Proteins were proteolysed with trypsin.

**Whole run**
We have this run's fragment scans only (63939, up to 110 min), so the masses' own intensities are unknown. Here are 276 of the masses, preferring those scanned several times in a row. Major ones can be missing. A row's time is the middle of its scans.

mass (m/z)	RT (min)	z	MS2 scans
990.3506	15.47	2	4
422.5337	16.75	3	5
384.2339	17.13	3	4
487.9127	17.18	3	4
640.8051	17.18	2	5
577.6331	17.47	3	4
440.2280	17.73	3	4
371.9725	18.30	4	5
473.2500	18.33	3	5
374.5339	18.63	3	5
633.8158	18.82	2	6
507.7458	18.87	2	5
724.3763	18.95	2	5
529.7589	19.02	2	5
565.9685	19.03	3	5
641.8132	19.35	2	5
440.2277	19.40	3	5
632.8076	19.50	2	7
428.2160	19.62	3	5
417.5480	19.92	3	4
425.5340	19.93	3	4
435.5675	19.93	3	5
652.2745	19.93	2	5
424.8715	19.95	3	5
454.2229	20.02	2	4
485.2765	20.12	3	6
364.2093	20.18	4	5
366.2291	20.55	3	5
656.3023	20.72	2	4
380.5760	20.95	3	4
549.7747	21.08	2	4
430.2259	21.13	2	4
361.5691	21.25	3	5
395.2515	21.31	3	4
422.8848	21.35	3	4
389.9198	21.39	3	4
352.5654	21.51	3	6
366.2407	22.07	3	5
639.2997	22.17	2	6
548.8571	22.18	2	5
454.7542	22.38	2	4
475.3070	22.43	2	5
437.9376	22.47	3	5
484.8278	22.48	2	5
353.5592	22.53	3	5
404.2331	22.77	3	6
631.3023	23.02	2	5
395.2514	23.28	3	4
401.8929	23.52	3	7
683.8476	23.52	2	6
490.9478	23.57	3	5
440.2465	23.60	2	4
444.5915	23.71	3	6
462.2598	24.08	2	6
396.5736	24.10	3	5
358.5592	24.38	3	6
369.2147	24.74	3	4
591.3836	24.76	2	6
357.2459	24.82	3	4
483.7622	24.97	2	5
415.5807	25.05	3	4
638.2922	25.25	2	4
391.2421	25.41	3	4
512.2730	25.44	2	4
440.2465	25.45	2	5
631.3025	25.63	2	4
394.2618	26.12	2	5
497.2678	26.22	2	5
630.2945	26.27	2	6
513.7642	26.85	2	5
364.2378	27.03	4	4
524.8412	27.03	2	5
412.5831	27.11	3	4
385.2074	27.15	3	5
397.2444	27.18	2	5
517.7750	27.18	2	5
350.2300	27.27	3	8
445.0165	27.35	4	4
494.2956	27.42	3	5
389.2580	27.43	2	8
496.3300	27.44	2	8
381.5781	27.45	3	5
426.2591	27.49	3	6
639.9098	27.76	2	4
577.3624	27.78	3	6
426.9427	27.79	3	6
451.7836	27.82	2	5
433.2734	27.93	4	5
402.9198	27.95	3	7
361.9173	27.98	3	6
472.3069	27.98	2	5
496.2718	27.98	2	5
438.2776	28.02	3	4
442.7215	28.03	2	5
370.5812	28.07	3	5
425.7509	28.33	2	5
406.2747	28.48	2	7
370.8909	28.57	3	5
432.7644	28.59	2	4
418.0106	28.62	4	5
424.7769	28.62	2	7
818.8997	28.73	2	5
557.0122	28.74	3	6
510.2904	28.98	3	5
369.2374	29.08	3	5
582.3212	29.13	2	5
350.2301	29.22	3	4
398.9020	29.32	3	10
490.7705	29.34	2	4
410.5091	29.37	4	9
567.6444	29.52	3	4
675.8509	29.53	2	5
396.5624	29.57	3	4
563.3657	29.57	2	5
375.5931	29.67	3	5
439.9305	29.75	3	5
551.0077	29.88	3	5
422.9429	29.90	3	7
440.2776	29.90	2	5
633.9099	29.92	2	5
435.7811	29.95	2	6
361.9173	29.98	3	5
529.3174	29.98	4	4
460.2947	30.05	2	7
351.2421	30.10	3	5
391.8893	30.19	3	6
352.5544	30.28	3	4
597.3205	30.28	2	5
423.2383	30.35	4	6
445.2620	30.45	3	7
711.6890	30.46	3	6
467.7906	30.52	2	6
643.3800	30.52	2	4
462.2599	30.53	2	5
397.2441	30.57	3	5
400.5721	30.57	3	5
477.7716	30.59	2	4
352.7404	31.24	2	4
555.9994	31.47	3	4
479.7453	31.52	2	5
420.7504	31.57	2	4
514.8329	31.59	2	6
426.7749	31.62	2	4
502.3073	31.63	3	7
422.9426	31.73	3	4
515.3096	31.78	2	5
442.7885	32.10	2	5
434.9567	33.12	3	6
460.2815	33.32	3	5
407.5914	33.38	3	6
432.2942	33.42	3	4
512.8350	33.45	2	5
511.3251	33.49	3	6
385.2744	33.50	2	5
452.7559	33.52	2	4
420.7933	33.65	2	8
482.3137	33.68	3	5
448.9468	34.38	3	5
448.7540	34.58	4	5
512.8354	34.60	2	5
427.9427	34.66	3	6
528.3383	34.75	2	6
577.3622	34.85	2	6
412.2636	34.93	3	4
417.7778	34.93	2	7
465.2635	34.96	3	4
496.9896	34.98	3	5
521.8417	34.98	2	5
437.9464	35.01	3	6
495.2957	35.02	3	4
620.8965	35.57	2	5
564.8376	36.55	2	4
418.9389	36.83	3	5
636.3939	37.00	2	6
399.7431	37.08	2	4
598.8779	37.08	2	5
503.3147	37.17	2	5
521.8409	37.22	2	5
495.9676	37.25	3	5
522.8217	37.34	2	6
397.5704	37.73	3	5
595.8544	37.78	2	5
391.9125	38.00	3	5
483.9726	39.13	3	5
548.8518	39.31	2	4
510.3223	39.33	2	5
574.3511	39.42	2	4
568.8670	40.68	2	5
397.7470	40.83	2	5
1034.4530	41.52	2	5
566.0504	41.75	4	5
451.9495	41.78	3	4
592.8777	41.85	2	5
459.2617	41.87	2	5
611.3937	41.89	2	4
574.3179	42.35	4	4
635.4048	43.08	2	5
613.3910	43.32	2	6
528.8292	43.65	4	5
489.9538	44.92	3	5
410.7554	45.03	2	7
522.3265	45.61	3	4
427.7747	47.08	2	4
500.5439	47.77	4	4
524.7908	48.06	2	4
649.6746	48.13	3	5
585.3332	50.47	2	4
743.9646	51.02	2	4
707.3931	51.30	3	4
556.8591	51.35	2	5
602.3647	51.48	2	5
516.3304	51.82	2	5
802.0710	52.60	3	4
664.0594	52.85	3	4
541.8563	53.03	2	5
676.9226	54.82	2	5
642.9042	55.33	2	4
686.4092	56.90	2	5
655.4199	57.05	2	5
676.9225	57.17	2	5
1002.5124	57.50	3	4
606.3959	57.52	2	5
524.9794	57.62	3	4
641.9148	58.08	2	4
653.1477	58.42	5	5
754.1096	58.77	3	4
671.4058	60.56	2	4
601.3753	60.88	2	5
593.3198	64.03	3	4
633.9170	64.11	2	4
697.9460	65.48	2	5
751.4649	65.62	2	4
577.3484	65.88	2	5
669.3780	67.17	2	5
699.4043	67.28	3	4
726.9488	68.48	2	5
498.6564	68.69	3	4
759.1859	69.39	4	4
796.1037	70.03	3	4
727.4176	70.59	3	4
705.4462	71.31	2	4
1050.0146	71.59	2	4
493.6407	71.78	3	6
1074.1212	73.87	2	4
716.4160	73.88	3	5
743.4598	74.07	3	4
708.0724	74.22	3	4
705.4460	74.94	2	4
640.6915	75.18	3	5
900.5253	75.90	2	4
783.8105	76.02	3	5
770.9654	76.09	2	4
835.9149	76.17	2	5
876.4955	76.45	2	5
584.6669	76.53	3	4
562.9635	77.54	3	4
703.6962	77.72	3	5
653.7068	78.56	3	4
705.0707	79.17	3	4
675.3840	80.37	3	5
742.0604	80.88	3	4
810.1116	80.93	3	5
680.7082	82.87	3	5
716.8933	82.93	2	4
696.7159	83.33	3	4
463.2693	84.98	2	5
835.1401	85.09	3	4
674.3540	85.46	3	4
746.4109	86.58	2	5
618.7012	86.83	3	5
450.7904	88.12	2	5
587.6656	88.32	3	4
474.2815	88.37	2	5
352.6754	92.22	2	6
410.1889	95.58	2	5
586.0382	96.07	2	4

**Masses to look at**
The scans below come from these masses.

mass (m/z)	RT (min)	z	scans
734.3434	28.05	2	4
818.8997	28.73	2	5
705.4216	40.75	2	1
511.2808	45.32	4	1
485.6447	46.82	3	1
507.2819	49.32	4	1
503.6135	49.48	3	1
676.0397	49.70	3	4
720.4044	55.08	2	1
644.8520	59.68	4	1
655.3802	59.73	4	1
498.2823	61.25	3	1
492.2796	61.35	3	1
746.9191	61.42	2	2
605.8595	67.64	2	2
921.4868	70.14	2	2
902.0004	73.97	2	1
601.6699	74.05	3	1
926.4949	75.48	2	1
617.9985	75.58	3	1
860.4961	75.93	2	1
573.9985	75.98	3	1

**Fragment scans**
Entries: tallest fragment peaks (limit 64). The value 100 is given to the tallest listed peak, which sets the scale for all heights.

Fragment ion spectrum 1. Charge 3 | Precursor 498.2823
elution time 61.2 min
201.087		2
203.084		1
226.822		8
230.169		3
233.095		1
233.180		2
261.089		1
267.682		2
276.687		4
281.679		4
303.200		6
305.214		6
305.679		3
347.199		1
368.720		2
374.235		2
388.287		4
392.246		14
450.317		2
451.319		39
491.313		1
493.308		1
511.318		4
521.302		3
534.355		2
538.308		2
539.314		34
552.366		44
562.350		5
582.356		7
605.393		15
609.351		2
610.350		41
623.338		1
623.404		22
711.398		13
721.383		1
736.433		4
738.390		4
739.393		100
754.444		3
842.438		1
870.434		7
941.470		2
Annotation: 451.319: y(1), 552.366: y(2), 276.687: y(2) 2+, 623.404: y(3), 754.444: y(4), 392.246: b(1), 539.314: b(2), 610.350: b(3), 739.393: b(4), 870.434: b(5), 941.470: b(6), 534.355: y(2)-H2O, 267.682: y(2)-H2O 2+, 605.393: y(3)-H2O, 303.200: y(3)-H2O 2+, 736.433: y(4)-H2O, 368.720: y(4)-H2O 2+, 521.302: b(2)-H2O, 721.383: b(4)-H2O, 511.318: a(2), 582.356: a(3), 711.398: a(4), 842.438: a(5), 201.087: internal AE, 203.084: internal MA, 233.095: internal EM-CO, 261.089: internal EM, 305.214: whole tag
Possible peptides:
1. [TMTpro]-SFAEMATK[TMTpro] - very high

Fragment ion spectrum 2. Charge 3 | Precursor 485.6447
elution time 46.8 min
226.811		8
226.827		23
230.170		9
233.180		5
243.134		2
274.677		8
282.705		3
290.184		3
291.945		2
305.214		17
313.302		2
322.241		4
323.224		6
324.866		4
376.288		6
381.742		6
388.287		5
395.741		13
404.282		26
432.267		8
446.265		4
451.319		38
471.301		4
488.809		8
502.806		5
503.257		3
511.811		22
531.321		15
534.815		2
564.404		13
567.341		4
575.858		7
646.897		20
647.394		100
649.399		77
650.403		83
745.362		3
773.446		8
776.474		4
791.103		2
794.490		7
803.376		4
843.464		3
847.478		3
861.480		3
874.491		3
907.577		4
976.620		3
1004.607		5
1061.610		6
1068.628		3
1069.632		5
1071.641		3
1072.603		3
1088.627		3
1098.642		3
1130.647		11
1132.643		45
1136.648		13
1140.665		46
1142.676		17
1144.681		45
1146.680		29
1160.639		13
Annotation: 451.319: y(1), 564.404: y(2), 282.705: y(2) 2+, 794.490: y(4), 907.577: y(5), 274.677: b(2) 2+, 395.741: b(4) 2+, 446.265: b(5) 2+, 1004.607: b(6), 502.806: b(6) 2+, 531.321: b(2)-NH3, 773.446: b(4)-NH3, 874.491: b(5)-NH3, 305.214: whole tag
Possible peptides:
1. [TMTpro]-SRIETLK[TMTpro] - high

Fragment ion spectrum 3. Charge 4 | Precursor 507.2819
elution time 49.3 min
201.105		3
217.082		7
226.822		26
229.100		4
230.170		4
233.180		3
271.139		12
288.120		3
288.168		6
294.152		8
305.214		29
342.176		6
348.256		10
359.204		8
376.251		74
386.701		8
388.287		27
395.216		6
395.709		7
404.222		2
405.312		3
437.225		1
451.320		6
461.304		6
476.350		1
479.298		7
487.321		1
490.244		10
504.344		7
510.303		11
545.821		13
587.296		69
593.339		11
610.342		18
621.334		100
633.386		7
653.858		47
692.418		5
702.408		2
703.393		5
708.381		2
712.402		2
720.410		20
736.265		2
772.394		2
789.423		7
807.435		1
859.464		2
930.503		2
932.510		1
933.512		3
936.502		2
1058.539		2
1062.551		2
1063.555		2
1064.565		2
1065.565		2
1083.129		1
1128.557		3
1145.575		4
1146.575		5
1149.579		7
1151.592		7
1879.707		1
Annotation: 288.168: y(2), 359.204: y(3), 490.244: y(4), 587.296: y(5), 294.152: y(5) 2+, 510.303: y(6) 2+, 545.821: y(7) 2+, 610.342: y(8) 2+, 653.858: y(9) 2+, 703.393: y(10) 2+, 376.251: b(1), 621.334: b(3), 720.410: b(4), 807.435: b(5), 271.139: y(2)-NH3, 342.176: y(3)-NH3, 789.423: b(5)-H2O, 348.256: a(1), 479.298: a(2), 593.339: a(3), 201.105: internal PM-CO, 217.082: internal SE, 229.100: internal PM, 288.120: internal SEA, 476.350: internal AK[TMTpro]-CO, 504.344: internal AK[TMTpro], 633.386: internal EAK[TMTpro], 305.214: whole tag
Possible peptides:
1. [TMTpro]-AMNVSEAK[TMTpro]PMAP[Oxidation]R - very high

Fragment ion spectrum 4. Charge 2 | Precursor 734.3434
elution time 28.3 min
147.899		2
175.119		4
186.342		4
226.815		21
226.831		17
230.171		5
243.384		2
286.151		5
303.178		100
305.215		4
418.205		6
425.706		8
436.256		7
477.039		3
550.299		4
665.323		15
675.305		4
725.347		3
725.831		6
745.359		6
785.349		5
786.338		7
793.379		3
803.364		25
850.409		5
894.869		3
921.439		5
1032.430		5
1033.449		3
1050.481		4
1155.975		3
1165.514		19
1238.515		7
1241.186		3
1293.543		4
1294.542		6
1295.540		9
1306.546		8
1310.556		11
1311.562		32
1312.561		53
Annotation: 175.119: y(1), 303.178: y(2), 418.205: y(3), 675.305: y(6), 803.364: y(7), 1032.430: y(9), 436.256: b(1), 550.299: b(2), 665.323: b(3), 793.379: b(4), 850.409: b(5), 921.439: b(6), 1050.481: b(7), 1165.514: b(8), 286.151: y(2)-NH3, 785.349: y(7)-H2O, 786.338: y(7)-NH3, 1033.449: b(7)-NH3, 725.347: prec-H2O 2+, 725.831: prec-NH3 2+, 305.215: whole tag
Possible peptides:
1. [TMTpro]-MNDQGAEDQR - very high

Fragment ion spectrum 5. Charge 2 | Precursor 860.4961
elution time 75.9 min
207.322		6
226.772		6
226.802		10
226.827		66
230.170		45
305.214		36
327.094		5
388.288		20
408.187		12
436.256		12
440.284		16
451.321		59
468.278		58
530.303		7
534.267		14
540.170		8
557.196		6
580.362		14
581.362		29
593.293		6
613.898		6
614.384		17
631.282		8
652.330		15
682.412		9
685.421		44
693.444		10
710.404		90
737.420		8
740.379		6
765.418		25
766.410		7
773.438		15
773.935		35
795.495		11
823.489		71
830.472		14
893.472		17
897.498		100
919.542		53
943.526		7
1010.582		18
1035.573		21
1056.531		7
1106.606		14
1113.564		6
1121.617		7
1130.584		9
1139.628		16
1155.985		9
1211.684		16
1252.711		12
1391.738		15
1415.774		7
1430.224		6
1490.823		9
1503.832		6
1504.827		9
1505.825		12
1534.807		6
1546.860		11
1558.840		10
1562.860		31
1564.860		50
Annotation: 451.321: y(1), 614.384: y(2), 685.421: y(3), 897.498: y(5), 1010.582: y(6), 1139.628: y(7), 1252.711: y(8), 468.278: b(1), 581.362: b(2), 710.404: b(3), 823.489: b(4), 1035.573: b(6), 1106.606: b(7), 1121.617: y(7)-H2O, 440.284: a(1), 682.412: a(3), 795.495: a(4), 305.214: whole tag
Possible peptides:
1. [TMTpro]-YIELPDAYK[TMTpro] - very high
Further peaks fit a co-eluting peptide: [TMTpro]-MSELQYGK[TMTpro]IPELEK[TMTpro] (3+, m/z 859.83): 580.362: y(2), 652.330: b(3), 693.444: y(3), 765.418: b(4), 893.472: b(5), 919.542: y(5), 1056.531: b(6), 1113.564: b(7)

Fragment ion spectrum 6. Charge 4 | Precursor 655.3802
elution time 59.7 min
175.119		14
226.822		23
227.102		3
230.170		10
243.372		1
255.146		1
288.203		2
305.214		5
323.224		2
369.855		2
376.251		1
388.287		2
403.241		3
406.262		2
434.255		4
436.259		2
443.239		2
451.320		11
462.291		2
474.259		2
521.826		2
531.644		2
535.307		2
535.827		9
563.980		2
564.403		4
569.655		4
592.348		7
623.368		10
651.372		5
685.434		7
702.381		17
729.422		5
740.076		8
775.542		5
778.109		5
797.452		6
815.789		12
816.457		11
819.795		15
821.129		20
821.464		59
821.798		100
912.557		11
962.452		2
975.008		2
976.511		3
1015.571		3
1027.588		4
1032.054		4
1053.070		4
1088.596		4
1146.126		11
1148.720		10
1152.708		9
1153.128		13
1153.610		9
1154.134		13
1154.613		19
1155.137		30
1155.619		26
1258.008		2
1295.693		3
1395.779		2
Annotation: 175.119: y(1), 288.203: y(2), 685.434: y(6), 912.557: y(8), 1027.588: y(9), 592.348: y(10) 2+, 434.255: b(1), 462.291: b(3) 2+, 535.827: b(4) 2+, 403.241: b(5) 3+, 436.259: b(6) 3+, 569.655: b(9) 3+, 1053.070: b(13) 2+, 702.381: b(13) 3+, 740.076: b(14) 3+, 1295.693: y(11)-NH3, 406.262: a(1), 305.214: whole tag
Possible peptides:
1. [TMTpro]-EK[TMTpro]GFHVERDQVGNILIR - very high

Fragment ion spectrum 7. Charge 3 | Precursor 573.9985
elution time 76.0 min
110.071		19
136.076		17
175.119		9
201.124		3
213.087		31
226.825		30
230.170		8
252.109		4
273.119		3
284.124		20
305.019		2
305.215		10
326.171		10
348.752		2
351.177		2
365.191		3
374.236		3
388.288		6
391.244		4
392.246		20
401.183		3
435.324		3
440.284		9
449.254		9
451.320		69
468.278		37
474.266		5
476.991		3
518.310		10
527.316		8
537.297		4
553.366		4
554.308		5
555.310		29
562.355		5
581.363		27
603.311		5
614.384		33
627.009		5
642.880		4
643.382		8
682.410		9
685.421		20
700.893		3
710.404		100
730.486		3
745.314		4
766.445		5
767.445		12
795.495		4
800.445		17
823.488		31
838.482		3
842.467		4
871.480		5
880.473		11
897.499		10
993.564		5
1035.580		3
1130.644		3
The same neutral mass as scan 5, at another charge and at about the same time. Shared peaks include that scan's b(1), b(2), b(3), b(4), y(1), y(2), y(3) and y(5).
Annotation: 451.320: y(1), 614.384: y(2), 685.421: y(3), 800.445: y(4), 897.499: y(5), 449.254: y(5) 2+, 468.278: b(1), 581.363: b(2), 710.404: b(3), 823.488: b(4), 880.473: y(5)-NH3, 993.564: y(6)-NH3, 440.284: a(1), 553.366: a(2), 682.410: a(3), 795.495: a(4), 213.087: internal PD, 284.124: internal PDA, 326.171: internal LPD, 136.076: immonium Y, 305.215: whole tag
Possible peptides:
1. [TMTpro]-YIELPDAYK[TMTpro] - very high

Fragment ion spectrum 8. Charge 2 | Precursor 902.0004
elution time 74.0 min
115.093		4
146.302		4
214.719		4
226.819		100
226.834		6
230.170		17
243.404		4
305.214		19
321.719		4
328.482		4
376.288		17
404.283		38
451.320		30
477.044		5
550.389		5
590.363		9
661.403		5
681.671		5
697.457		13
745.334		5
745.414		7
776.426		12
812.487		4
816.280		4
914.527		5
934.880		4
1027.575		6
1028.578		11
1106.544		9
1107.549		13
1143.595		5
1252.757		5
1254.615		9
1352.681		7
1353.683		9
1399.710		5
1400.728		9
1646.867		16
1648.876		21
Annotation: 451.320: y(1), 550.389: y(2), 697.457: y(3), 812.487: y(4), 1027.575: y(6), 1399.710: y(9), 404.283: b(1), 590.363: b(2), 661.403: b(3), 776.426: b(4), 1106.544: b(7), 1352.681: b(9), 376.288: a(1), 305.214: whole tag, 1353.683: b(9) 13C
Possible peptides:
1. [TMTpro]-VWADNTDFVK[TMTpro] - very high

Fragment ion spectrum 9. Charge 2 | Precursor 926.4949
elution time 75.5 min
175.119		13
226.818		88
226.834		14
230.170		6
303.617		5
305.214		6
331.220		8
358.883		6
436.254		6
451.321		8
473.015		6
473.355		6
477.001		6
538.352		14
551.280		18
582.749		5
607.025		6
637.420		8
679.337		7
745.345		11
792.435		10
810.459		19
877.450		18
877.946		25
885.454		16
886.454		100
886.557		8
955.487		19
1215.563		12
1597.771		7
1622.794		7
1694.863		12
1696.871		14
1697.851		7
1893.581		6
Annotation: 451.321: y(1), 538.352: y(2), 637.420: y(3), 436.254: b(1), 551.280: b(2), 679.337: b(3), 792.435: b(4), 955.487: b(5), 1215.563: b(7), 305.214: whole tag
Possible peptides:
1. [TMTpro]-MDQLYMEVSK[TMTpro] - very high

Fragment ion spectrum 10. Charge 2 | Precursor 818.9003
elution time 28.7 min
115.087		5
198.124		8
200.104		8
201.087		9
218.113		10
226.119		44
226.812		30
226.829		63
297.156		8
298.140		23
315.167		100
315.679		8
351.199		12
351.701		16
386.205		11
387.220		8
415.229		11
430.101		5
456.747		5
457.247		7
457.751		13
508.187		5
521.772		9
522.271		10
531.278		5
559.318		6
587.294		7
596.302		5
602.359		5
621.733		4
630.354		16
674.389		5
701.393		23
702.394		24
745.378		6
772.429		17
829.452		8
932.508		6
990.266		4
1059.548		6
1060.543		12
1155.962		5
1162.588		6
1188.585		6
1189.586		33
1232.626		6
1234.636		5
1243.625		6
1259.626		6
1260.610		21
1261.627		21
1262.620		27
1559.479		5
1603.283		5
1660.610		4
Annotation: none
Possible peptides: unidentified

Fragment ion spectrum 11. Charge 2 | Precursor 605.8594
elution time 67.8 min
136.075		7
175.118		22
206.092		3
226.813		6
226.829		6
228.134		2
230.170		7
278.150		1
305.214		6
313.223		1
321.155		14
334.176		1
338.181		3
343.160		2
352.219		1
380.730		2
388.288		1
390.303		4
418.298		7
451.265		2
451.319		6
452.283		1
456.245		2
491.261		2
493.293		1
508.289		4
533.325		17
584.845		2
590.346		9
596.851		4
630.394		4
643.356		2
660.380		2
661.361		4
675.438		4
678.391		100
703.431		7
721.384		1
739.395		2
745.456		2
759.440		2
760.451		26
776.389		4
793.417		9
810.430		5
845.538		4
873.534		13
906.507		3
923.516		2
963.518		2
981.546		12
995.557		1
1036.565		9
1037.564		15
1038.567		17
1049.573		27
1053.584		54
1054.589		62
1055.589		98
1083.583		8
Annotation: 175.118: y(1), 338.181: y(2), 451.265: y(3), 508.289: y(4), 678.391: y(6), 793.417: y(7), 418.298: b(1), 533.325: b(2), 590.346: b(3), 703.431: b(4), 760.451: b(5), 873.534: b(6), 321.155: y(2)-NH3, 491.261: y(4)-NH3, 661.361: y(6)-NH3, 776.389: y(7)-NH3, 390.303: a(1), 675.438: a(4), 845.538: a(6), 596.851: prec-H2O 2+, 228.134: internal GIG, 334.176: internal GLY, 343.160: internal DGIG, 136.075: immonium Y, 305.214: whole tag
Possible peptides:
1. [TMTpro]-IDGIGLYR - very high
Further peaks fit a co-eluting peptide: [TMTpro]-FEGTALLR (2+, m/z 605.86): 630.394: y(6), 739.395: b(4), 810.430: b(5), 923.516: b(6)

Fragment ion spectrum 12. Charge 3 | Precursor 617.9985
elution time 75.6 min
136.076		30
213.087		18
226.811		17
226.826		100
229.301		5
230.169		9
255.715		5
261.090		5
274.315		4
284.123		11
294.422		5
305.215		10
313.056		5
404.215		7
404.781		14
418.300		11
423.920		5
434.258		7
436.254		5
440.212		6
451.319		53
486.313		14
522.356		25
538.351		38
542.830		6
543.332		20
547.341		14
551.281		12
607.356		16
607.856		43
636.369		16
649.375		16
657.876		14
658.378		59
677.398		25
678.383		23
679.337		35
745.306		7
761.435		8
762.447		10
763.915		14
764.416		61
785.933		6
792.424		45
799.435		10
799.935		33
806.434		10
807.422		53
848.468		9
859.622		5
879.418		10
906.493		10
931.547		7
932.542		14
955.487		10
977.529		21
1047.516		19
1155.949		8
The same neutral mass as scan 9, at another charge and at about the same time. The peaks in common include scan 9's b(1), b(2), b(3), b(4), b(5), y(1) and y(2).
Annotation: 451.319: y(1), 538.351: y(2), 436.254: b(1), 551.281: b(2), 679.337: b(3), 792.424: b(4), 955.487: b(5), 136.076: immonium Y, 305.215: whole tag
Possible peptides:
1. [TMTpro]-MDQLYMEVSK[TMTpro] - very high

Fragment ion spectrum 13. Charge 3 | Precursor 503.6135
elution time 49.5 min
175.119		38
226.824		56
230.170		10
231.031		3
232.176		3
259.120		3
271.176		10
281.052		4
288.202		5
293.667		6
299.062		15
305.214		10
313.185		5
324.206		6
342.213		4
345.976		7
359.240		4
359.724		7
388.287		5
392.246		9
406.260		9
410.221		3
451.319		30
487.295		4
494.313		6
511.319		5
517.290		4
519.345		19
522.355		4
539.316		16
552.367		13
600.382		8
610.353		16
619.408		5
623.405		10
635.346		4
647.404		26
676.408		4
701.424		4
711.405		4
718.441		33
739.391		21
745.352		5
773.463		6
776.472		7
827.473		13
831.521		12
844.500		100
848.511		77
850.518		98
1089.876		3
Compared with scan 1, the neutral mass is about 15.99 Da heavier. Recurring here: scan 1's b(1), b(2), b(3), b(4), y(1), y(2) and y(3).
Annotation: 451.319: y(1), 552.367: y(2), 623.405: y(3), 392.246: b(1), 539.316: b(2), 610.353: b(3), 739.391: b(4), 511.319: a(2), 305.214: whole tag
Possible peptides:
1. [TMTpro]-SFAEM[Oxidation]ATK[TMTpro] - very high

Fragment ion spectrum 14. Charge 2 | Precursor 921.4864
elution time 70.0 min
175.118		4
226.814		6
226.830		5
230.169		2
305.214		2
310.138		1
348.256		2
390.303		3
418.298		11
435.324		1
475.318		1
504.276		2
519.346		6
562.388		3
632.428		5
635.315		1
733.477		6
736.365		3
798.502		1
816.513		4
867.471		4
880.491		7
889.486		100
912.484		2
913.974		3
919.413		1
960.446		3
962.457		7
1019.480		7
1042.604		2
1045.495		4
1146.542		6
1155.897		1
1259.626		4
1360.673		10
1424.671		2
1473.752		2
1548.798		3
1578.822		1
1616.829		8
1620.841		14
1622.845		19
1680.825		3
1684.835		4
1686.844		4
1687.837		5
Annotation: 175.118: y(1), 504.276: y(4), 635.315: y(5), 736.365: y(6), 962.457: y(8), 1424.671: y(12), 418.298: b(1), 519.346: b(2), 632.428: b(3), 733.477: b(4), 1045.495: y(9)-CH4SO, 1146.542: y(10)-CH4SO, 1259.626: y(11)-CH4SO, 1360.673: y(12)-CH4SO, 816.513: b(5)-CH4SO, 1042.604: b(7)-CH4SO, 390.303: a(1), 889.486: prec-CH4SO 2+, 912.484: prec-H2O 2+, 305.214: whole tag
Possible peptides:
1. [TMTpro]-LTLTM[Oxidation]PETMSIER - very high

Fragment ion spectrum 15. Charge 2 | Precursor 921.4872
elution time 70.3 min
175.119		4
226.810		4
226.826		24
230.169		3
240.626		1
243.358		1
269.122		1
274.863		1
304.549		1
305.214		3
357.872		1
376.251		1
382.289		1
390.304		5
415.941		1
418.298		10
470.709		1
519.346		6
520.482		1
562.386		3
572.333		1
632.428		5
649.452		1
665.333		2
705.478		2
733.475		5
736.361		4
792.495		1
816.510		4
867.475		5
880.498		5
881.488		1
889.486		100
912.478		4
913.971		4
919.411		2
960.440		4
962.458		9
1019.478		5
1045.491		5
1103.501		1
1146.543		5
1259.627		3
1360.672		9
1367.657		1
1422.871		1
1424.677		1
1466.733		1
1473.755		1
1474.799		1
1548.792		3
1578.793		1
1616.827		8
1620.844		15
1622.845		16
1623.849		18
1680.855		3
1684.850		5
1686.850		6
The same precursor as scan 14 and at about the same time. Shared peaks include that scan's b(1), b(2), b(3), b(4), y(1), y(6), y(8) and y(12).
Annotation: 175.119: y(1), 736.361: y(6), 962.458: y(8), 1424.677: y(12), 418.298: b(1), 519.346: b(2), 632.428: b(3), 733.475: b(4), 1045.491: y(9)-CH4SO, 1146.543: y(10)-CH4SO, 1259.627: y(11)-CH4SO, 1360.672: y(12)-CH4SO, 816.510: b(5)-CH4SO, 390.304: a(1), 705.478: a(4), 889.486: prec-CH4SO 2+, 912.478: prec-H2O 2+, 305.214: whole tag
Possible peptides:
1. [TMTpro]-LTLTM[Oxidation]PETMSIER - very high

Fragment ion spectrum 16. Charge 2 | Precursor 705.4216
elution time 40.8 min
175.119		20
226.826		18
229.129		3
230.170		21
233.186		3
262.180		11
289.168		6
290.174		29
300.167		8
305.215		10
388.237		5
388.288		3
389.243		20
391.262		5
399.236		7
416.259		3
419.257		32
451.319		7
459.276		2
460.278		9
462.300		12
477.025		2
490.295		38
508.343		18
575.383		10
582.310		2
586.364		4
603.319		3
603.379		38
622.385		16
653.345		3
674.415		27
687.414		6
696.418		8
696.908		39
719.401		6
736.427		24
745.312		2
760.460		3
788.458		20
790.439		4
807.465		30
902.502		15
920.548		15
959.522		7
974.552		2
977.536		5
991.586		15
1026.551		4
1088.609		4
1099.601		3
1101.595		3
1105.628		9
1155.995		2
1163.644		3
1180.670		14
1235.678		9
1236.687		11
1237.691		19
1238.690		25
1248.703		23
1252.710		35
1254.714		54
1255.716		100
Annotation: 451.319: y(1), 508.343: y(2), 622.385: y(3), 736.427: y(4), 807.465: y(5), 920.548: y(6), 991.586: y(7), 419.257: b(1), 490.295: b(2), 603.379: b(3), 674.415: b(4), 788.458: b(5), 902.502: b(6), 959.522: b(7), 719.401: y(4)-NH3, 790.439: y(5)-NH3, 974.552: y(7)-NH3, 391.262: a(1), 462.300: a(2), 575.383: a(3), 760.460: a(5), 696.418: prec-H2O 2+, 696.908: prec-NH3 2+, 305.215: whole tag
Possible peptides:
1. [TMTpro]-NALANNGK[TMTpro] - very high

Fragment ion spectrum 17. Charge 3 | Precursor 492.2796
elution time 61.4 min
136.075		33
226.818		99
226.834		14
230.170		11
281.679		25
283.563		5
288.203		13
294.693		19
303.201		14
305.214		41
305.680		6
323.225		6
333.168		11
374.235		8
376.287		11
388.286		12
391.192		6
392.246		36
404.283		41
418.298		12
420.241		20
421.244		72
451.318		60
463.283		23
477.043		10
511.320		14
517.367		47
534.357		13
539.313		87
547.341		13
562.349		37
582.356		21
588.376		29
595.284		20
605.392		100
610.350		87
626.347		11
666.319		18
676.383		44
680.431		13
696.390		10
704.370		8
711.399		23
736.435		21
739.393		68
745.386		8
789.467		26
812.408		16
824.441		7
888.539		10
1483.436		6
Against scan 1, the neutral mass is about 18.01 Da lighter. Shared peaks include that scan's b(1), b(2), b(3), b(4) and y(1). Shifted by that mass: that scan's y(2) to 534.357, y(3) to 605.392, y(4) to 736.435.
Annotation: 451.318: y(1), 534.357: y(2), 605.392: y(3), 303.201: y(3) 2+, 736.435: y(4), 392.246: b(1), 539.313: b(2), 610.350: b(3), 739.393: b(4), 511.320: a(2), 582.356: a(3), 711.399: a(4), 305.214: whole tag
Possible peptides:
1. [TMTpro]-SFAEMAT[Dehydrated]K[TMTpro] - high

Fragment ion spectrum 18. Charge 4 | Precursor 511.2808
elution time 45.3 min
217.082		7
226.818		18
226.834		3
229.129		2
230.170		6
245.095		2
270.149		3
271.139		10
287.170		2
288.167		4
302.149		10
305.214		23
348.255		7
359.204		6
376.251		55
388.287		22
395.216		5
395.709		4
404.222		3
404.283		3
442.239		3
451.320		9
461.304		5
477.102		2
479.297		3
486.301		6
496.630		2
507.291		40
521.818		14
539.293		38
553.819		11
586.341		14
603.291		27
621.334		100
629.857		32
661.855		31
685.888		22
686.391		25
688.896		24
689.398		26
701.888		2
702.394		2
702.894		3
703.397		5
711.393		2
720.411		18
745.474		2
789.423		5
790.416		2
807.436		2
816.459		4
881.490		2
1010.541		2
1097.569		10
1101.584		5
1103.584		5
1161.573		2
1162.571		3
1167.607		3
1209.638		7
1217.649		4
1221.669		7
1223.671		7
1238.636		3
Compared with scan 3, this peptide measures about 16.00 Da heavier. Shared peaks include that scan's b(1), b(3), b(5), y(2) and y(3). Shifted by that mass, divided by the ion's charge: that scan's y(5) to 603.291, y(5) 2+ to 302.149, y(7) 2+ to 553.819, y(9) 2+ to 661.855, y(10) 2+ to 711.393.
Annotation: 288.167: y(2), 359.204: y(3), 603.291: y(5), 302.149: y(5) 2+, 553.819: y(7) 2+, 661.855: y(9) 2+, 711.393: y(10) 2+, 376.251: b(1), 507.291: b(2), 621.334: b(3), 807.436: b(5), 271.139: y(2)-NH3, 442.239: y(4)-CH4SO, 539.293: y(5)-CH4SO, 270.149: y(5)-CH4SO 2+, 521.818: y(7)-CH4SO 2+, 629.857: y(9)-CH4SO 2+, 702.394: b(4)-H2O, 789.423: b(5)-H2O, 790.416: b(5)-NH3, 348.255: a(1), 479.297: a(2), 217.082: internal SE, 245.095: internal PM[Oxidation], 305.214: whole tag
Possible peptides:
1. [TMTpro]-AMNVSEAK[TMTpro]PM[Oxidation]AP[Oxidation]R - moderate

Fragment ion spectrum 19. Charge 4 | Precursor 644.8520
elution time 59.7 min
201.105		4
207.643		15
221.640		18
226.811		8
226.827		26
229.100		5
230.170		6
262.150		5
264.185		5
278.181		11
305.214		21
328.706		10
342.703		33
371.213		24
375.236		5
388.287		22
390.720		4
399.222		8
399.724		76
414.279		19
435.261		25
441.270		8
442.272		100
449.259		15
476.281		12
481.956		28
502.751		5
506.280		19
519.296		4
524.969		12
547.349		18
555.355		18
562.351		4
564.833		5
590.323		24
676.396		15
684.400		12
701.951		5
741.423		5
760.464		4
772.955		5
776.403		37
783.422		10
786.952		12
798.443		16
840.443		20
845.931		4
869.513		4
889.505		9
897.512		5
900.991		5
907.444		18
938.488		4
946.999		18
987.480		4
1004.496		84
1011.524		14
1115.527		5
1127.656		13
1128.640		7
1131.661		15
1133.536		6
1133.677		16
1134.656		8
Annotation: 262.150: y(2), 375.236: y(3), 476.281: y(4), 590.323: y(5), 776.403: y(6), 907.444: y(7), 1004.496: y(8), 502.751: y(8) 2+, 1133.536: y(9), 783.422: y(10) 2+, 840.443: y(11) 2+, 946.999: y(14) 2+, 1011.524: y(15) 2+, 442.272: b(1), 221.640: b(1) 2+, 555.355: b(2), 278.181: b(2) 2+, 684.400: b(3), 342.703: b(3) 2+, 741.423: b(4), 371.213: b(4) 2+, 798.443: b(5), 399.724: b(5) 2+, 897.512: b(6), 449.259: b(6) 2+, 506.280: b(7) 2+, 481.956: b(8) 3+, 786.952: b(9) 2+, 524.969: b(9) 3+, 900.991: b(11) 2+, 1115.527: y(9)-H2O, 938.488: y(14)-NH3 2+, 390.720: b(5)-H2O 2+, 414.279: a(1), 869.513: a(6), 201.105: internal PM-CO, 229.100: internal PM, 547.349: internal NK[TMTpro], 562.351: internal K[TMTpro]E, 676.396: internal NK[TMTpro]E, 305.214: whole tag
Possible peptides:
1. [TMTpro]-HLEGGVNK[TMTpro]EPMWNTISR - very high

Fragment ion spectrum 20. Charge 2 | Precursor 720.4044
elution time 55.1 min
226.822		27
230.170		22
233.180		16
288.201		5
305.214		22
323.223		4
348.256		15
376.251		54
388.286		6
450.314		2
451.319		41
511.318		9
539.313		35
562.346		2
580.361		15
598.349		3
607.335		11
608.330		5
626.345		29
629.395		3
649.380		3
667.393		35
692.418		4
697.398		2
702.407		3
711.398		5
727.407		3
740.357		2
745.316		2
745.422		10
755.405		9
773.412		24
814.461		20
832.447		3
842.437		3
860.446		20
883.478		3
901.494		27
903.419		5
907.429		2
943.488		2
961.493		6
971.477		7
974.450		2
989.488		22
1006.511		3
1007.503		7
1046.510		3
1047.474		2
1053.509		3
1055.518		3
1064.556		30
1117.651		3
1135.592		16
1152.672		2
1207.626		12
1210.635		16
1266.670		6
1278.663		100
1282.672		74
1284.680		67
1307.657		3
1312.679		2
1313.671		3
Annotation: 451.319: y(1), 580.361: y(2), 667.393: y(3), 814.461: y(4), 901.494: y(5), 1064.556: y(6), 376.251: b(1), 539.313: b(2), 626.345: b(3), 773.412: b(4), 860.446: b(5), 989.488: b(6), 562.346: y(2)-H2O, 649.380: y(3)-H2O, 883.478: y(5)-H2O, 608.330: b(3)-H2O, 755.405: b(4)-H2O, 842.437: b(5)-H2O, 971.477: b(6)-H2O, 348.256: a(1), 511.318: a(2), 598.349: a(3), 745.422: a(4), 832.447: a(5), 961.493: a(6), 711.398: prec-H2O 2+, 305.214: whole tag
Possible peptides:
1. [TMTpro]-AYSFSEK[TMTpro] - very high

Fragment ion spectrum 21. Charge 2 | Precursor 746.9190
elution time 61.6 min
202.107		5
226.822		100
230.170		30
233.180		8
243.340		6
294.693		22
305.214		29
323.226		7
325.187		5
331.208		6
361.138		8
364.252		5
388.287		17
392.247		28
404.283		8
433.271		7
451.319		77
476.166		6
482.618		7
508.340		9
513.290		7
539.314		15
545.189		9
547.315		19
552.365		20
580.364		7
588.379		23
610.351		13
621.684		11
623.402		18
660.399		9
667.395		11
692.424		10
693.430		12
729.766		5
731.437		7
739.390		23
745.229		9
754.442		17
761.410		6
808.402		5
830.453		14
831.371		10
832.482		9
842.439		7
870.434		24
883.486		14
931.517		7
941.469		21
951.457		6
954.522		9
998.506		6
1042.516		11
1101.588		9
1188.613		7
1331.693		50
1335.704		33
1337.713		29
Same neutral mass as scan 1, in a different charge state and at about the same time. The peaks in common include that scan's b(3), b(4), b(5), b(6), y(1), y(2), y(3) and y(4).
Annotation: 451.319: y(1), 552.365: y(2), 623.402: y(3), 754.442: y(4), 883.486: y(5), 954.522: y(6), 1101.588: y(7), 392.247: b(1), 539.314: b(2), 610.351: b(3), 739.390: b(4), 870.434: b(5), 941.469: b(6), 1042.516: b(7), 364.252: a(1), 842.439: a(5), 305.214: whole tag
Possible peptides:
1. [TMTpro]-SFAEMATK[TMTpro] - very high

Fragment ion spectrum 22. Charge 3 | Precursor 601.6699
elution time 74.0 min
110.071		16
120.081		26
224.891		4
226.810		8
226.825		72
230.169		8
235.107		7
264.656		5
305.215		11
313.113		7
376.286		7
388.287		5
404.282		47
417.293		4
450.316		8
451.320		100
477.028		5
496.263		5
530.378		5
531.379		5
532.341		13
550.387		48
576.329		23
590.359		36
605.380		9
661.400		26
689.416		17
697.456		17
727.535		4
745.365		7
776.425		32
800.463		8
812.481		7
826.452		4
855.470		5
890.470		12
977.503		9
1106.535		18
The same neutral mass as scan 8, at another charge and at about the same time. The peaks in common include scan 8's b(2), b(3), b(4), b(7), y(1), y(2), y(3) and y(4).
Annotation: 451.320: y(1), 550.387: y(2), 697.456: y(3), 812.481: y(4), 404.282: b(1), 590.359: b(2), 661.400: b(3), 776.425: b(4), 890.470: b(5), 1106.535: b(7), 376.286: a(1), 120.081: immonium F, 305.215: whole tag
Possible peptides:
1. [TMTpro]-VWADNTDFVK[TMTpro] - very high

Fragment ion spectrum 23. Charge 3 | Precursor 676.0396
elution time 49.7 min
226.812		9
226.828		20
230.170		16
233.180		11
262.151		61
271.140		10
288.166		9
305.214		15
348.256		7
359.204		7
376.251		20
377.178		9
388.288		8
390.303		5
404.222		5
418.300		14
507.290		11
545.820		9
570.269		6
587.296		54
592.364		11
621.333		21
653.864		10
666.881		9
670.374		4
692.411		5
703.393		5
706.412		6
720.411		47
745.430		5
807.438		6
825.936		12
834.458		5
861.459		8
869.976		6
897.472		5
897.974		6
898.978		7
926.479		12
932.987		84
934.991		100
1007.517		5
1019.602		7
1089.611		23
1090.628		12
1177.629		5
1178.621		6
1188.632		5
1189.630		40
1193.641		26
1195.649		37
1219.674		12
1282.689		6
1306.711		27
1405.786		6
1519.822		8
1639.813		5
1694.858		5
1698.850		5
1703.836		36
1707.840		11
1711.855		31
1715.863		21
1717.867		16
The same neutral mass as scan 3, at another charge and at about the same time. The peaks in common include that scan's b(4), b(5), y(2), y(3), y(5), y(7) 2+, y(9) 2+ and y(10) 2+.
Annotation: 288.166: y(2), 359.204: y(3), 587.296: y(5), 1019.602: y(6), 1090.628: y(7), 545.820: y(7) 2+, 1219.674: y(8), 1306.711: y(9), 653.864: y(9) 2+, 1405.786: y(10), 703.393: y(10) 2+, 1519.822: y(11), 825.936: y(12) 2+, 376.251: b(1), 507.290: b(2), 621.333: b(3), 720.411: b(4), 807.438: b(5), 1007.517: b(7), 834.458: b(10) 2+, 869.976: b(11) 2+, 271.140: y(2)-NH3, 570.269: y(5)-NH3, 861.459: b(11)-NH3 2+, 348.256: a(1), 692.411: a(4), 670.374: prec-NH3 3+, 305.214: whole tag
Possible peptides:
1. [TMTpro]-AMNVSEAK[TMTpro]PMAP[Oxidation]R - high
2. [TMTpro]-AMNVSEAK[TMTpro]PM[Oxidation]APR - very low

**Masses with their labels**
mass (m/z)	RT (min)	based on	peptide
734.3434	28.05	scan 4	[TMTpro]-MNDQGAEDQR
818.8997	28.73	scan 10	unlabelled
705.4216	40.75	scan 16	[TMTpro]-NALANNGK[TMTpro]
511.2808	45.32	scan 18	[TMTpro]-AMNVSEAK[TMTpro]PM[Oxidation]AP[Oxidation]R (uncertain)
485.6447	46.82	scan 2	[TMTpro]-SRIETLK[TMTpro]
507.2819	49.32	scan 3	[TMTpro]-AMNVSEAK[TMTpro]PMAP[Oxidation]R
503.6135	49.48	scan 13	[TMTpro]-SFAEM[Oxidation]ATK[TMTpro]
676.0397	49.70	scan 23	[TMTpro]-AMNVSEAK[TMTpro]PMAP[Oxidation]R (site uncertain)
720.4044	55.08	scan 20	[TMTpro]-AYSFSEK[TMTpro]
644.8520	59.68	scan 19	[TMTpro]-HLEGGVNK[TMTpro]EPMWNTISR
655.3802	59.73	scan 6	[TMTpro]-EK[TMTpro]GFHVERDQVGNILIR
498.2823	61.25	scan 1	[TMTpro]-SFAEMATK[TMTpro]
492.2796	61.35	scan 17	[TMTpro]-SFAEMAT[Dehydrated]K[TMTpro]
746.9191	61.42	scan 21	[TMTpro]-SFAEMATK[TMTpro]
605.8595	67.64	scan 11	[TMTpro]-IDGIGLYR
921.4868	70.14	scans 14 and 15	[TMTpro]-LTLTM[Oxidation]PETMSIER
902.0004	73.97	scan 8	[TMTpro]-VWADNTDFVK[TMTpro]
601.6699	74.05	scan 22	[TMTpro]-VWADNTDFVK[TMTpro]
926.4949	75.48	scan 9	[TMTpro]-MDQLYMEVSK[TMTpro]
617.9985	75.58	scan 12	[TMTpro]-MDQLYMEVSK[TMTpro]
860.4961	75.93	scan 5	[TMTpro]-YIELPDAYK[TMTpro]
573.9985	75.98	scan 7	[TMTpro]-YIELPDAYK[TMTpro]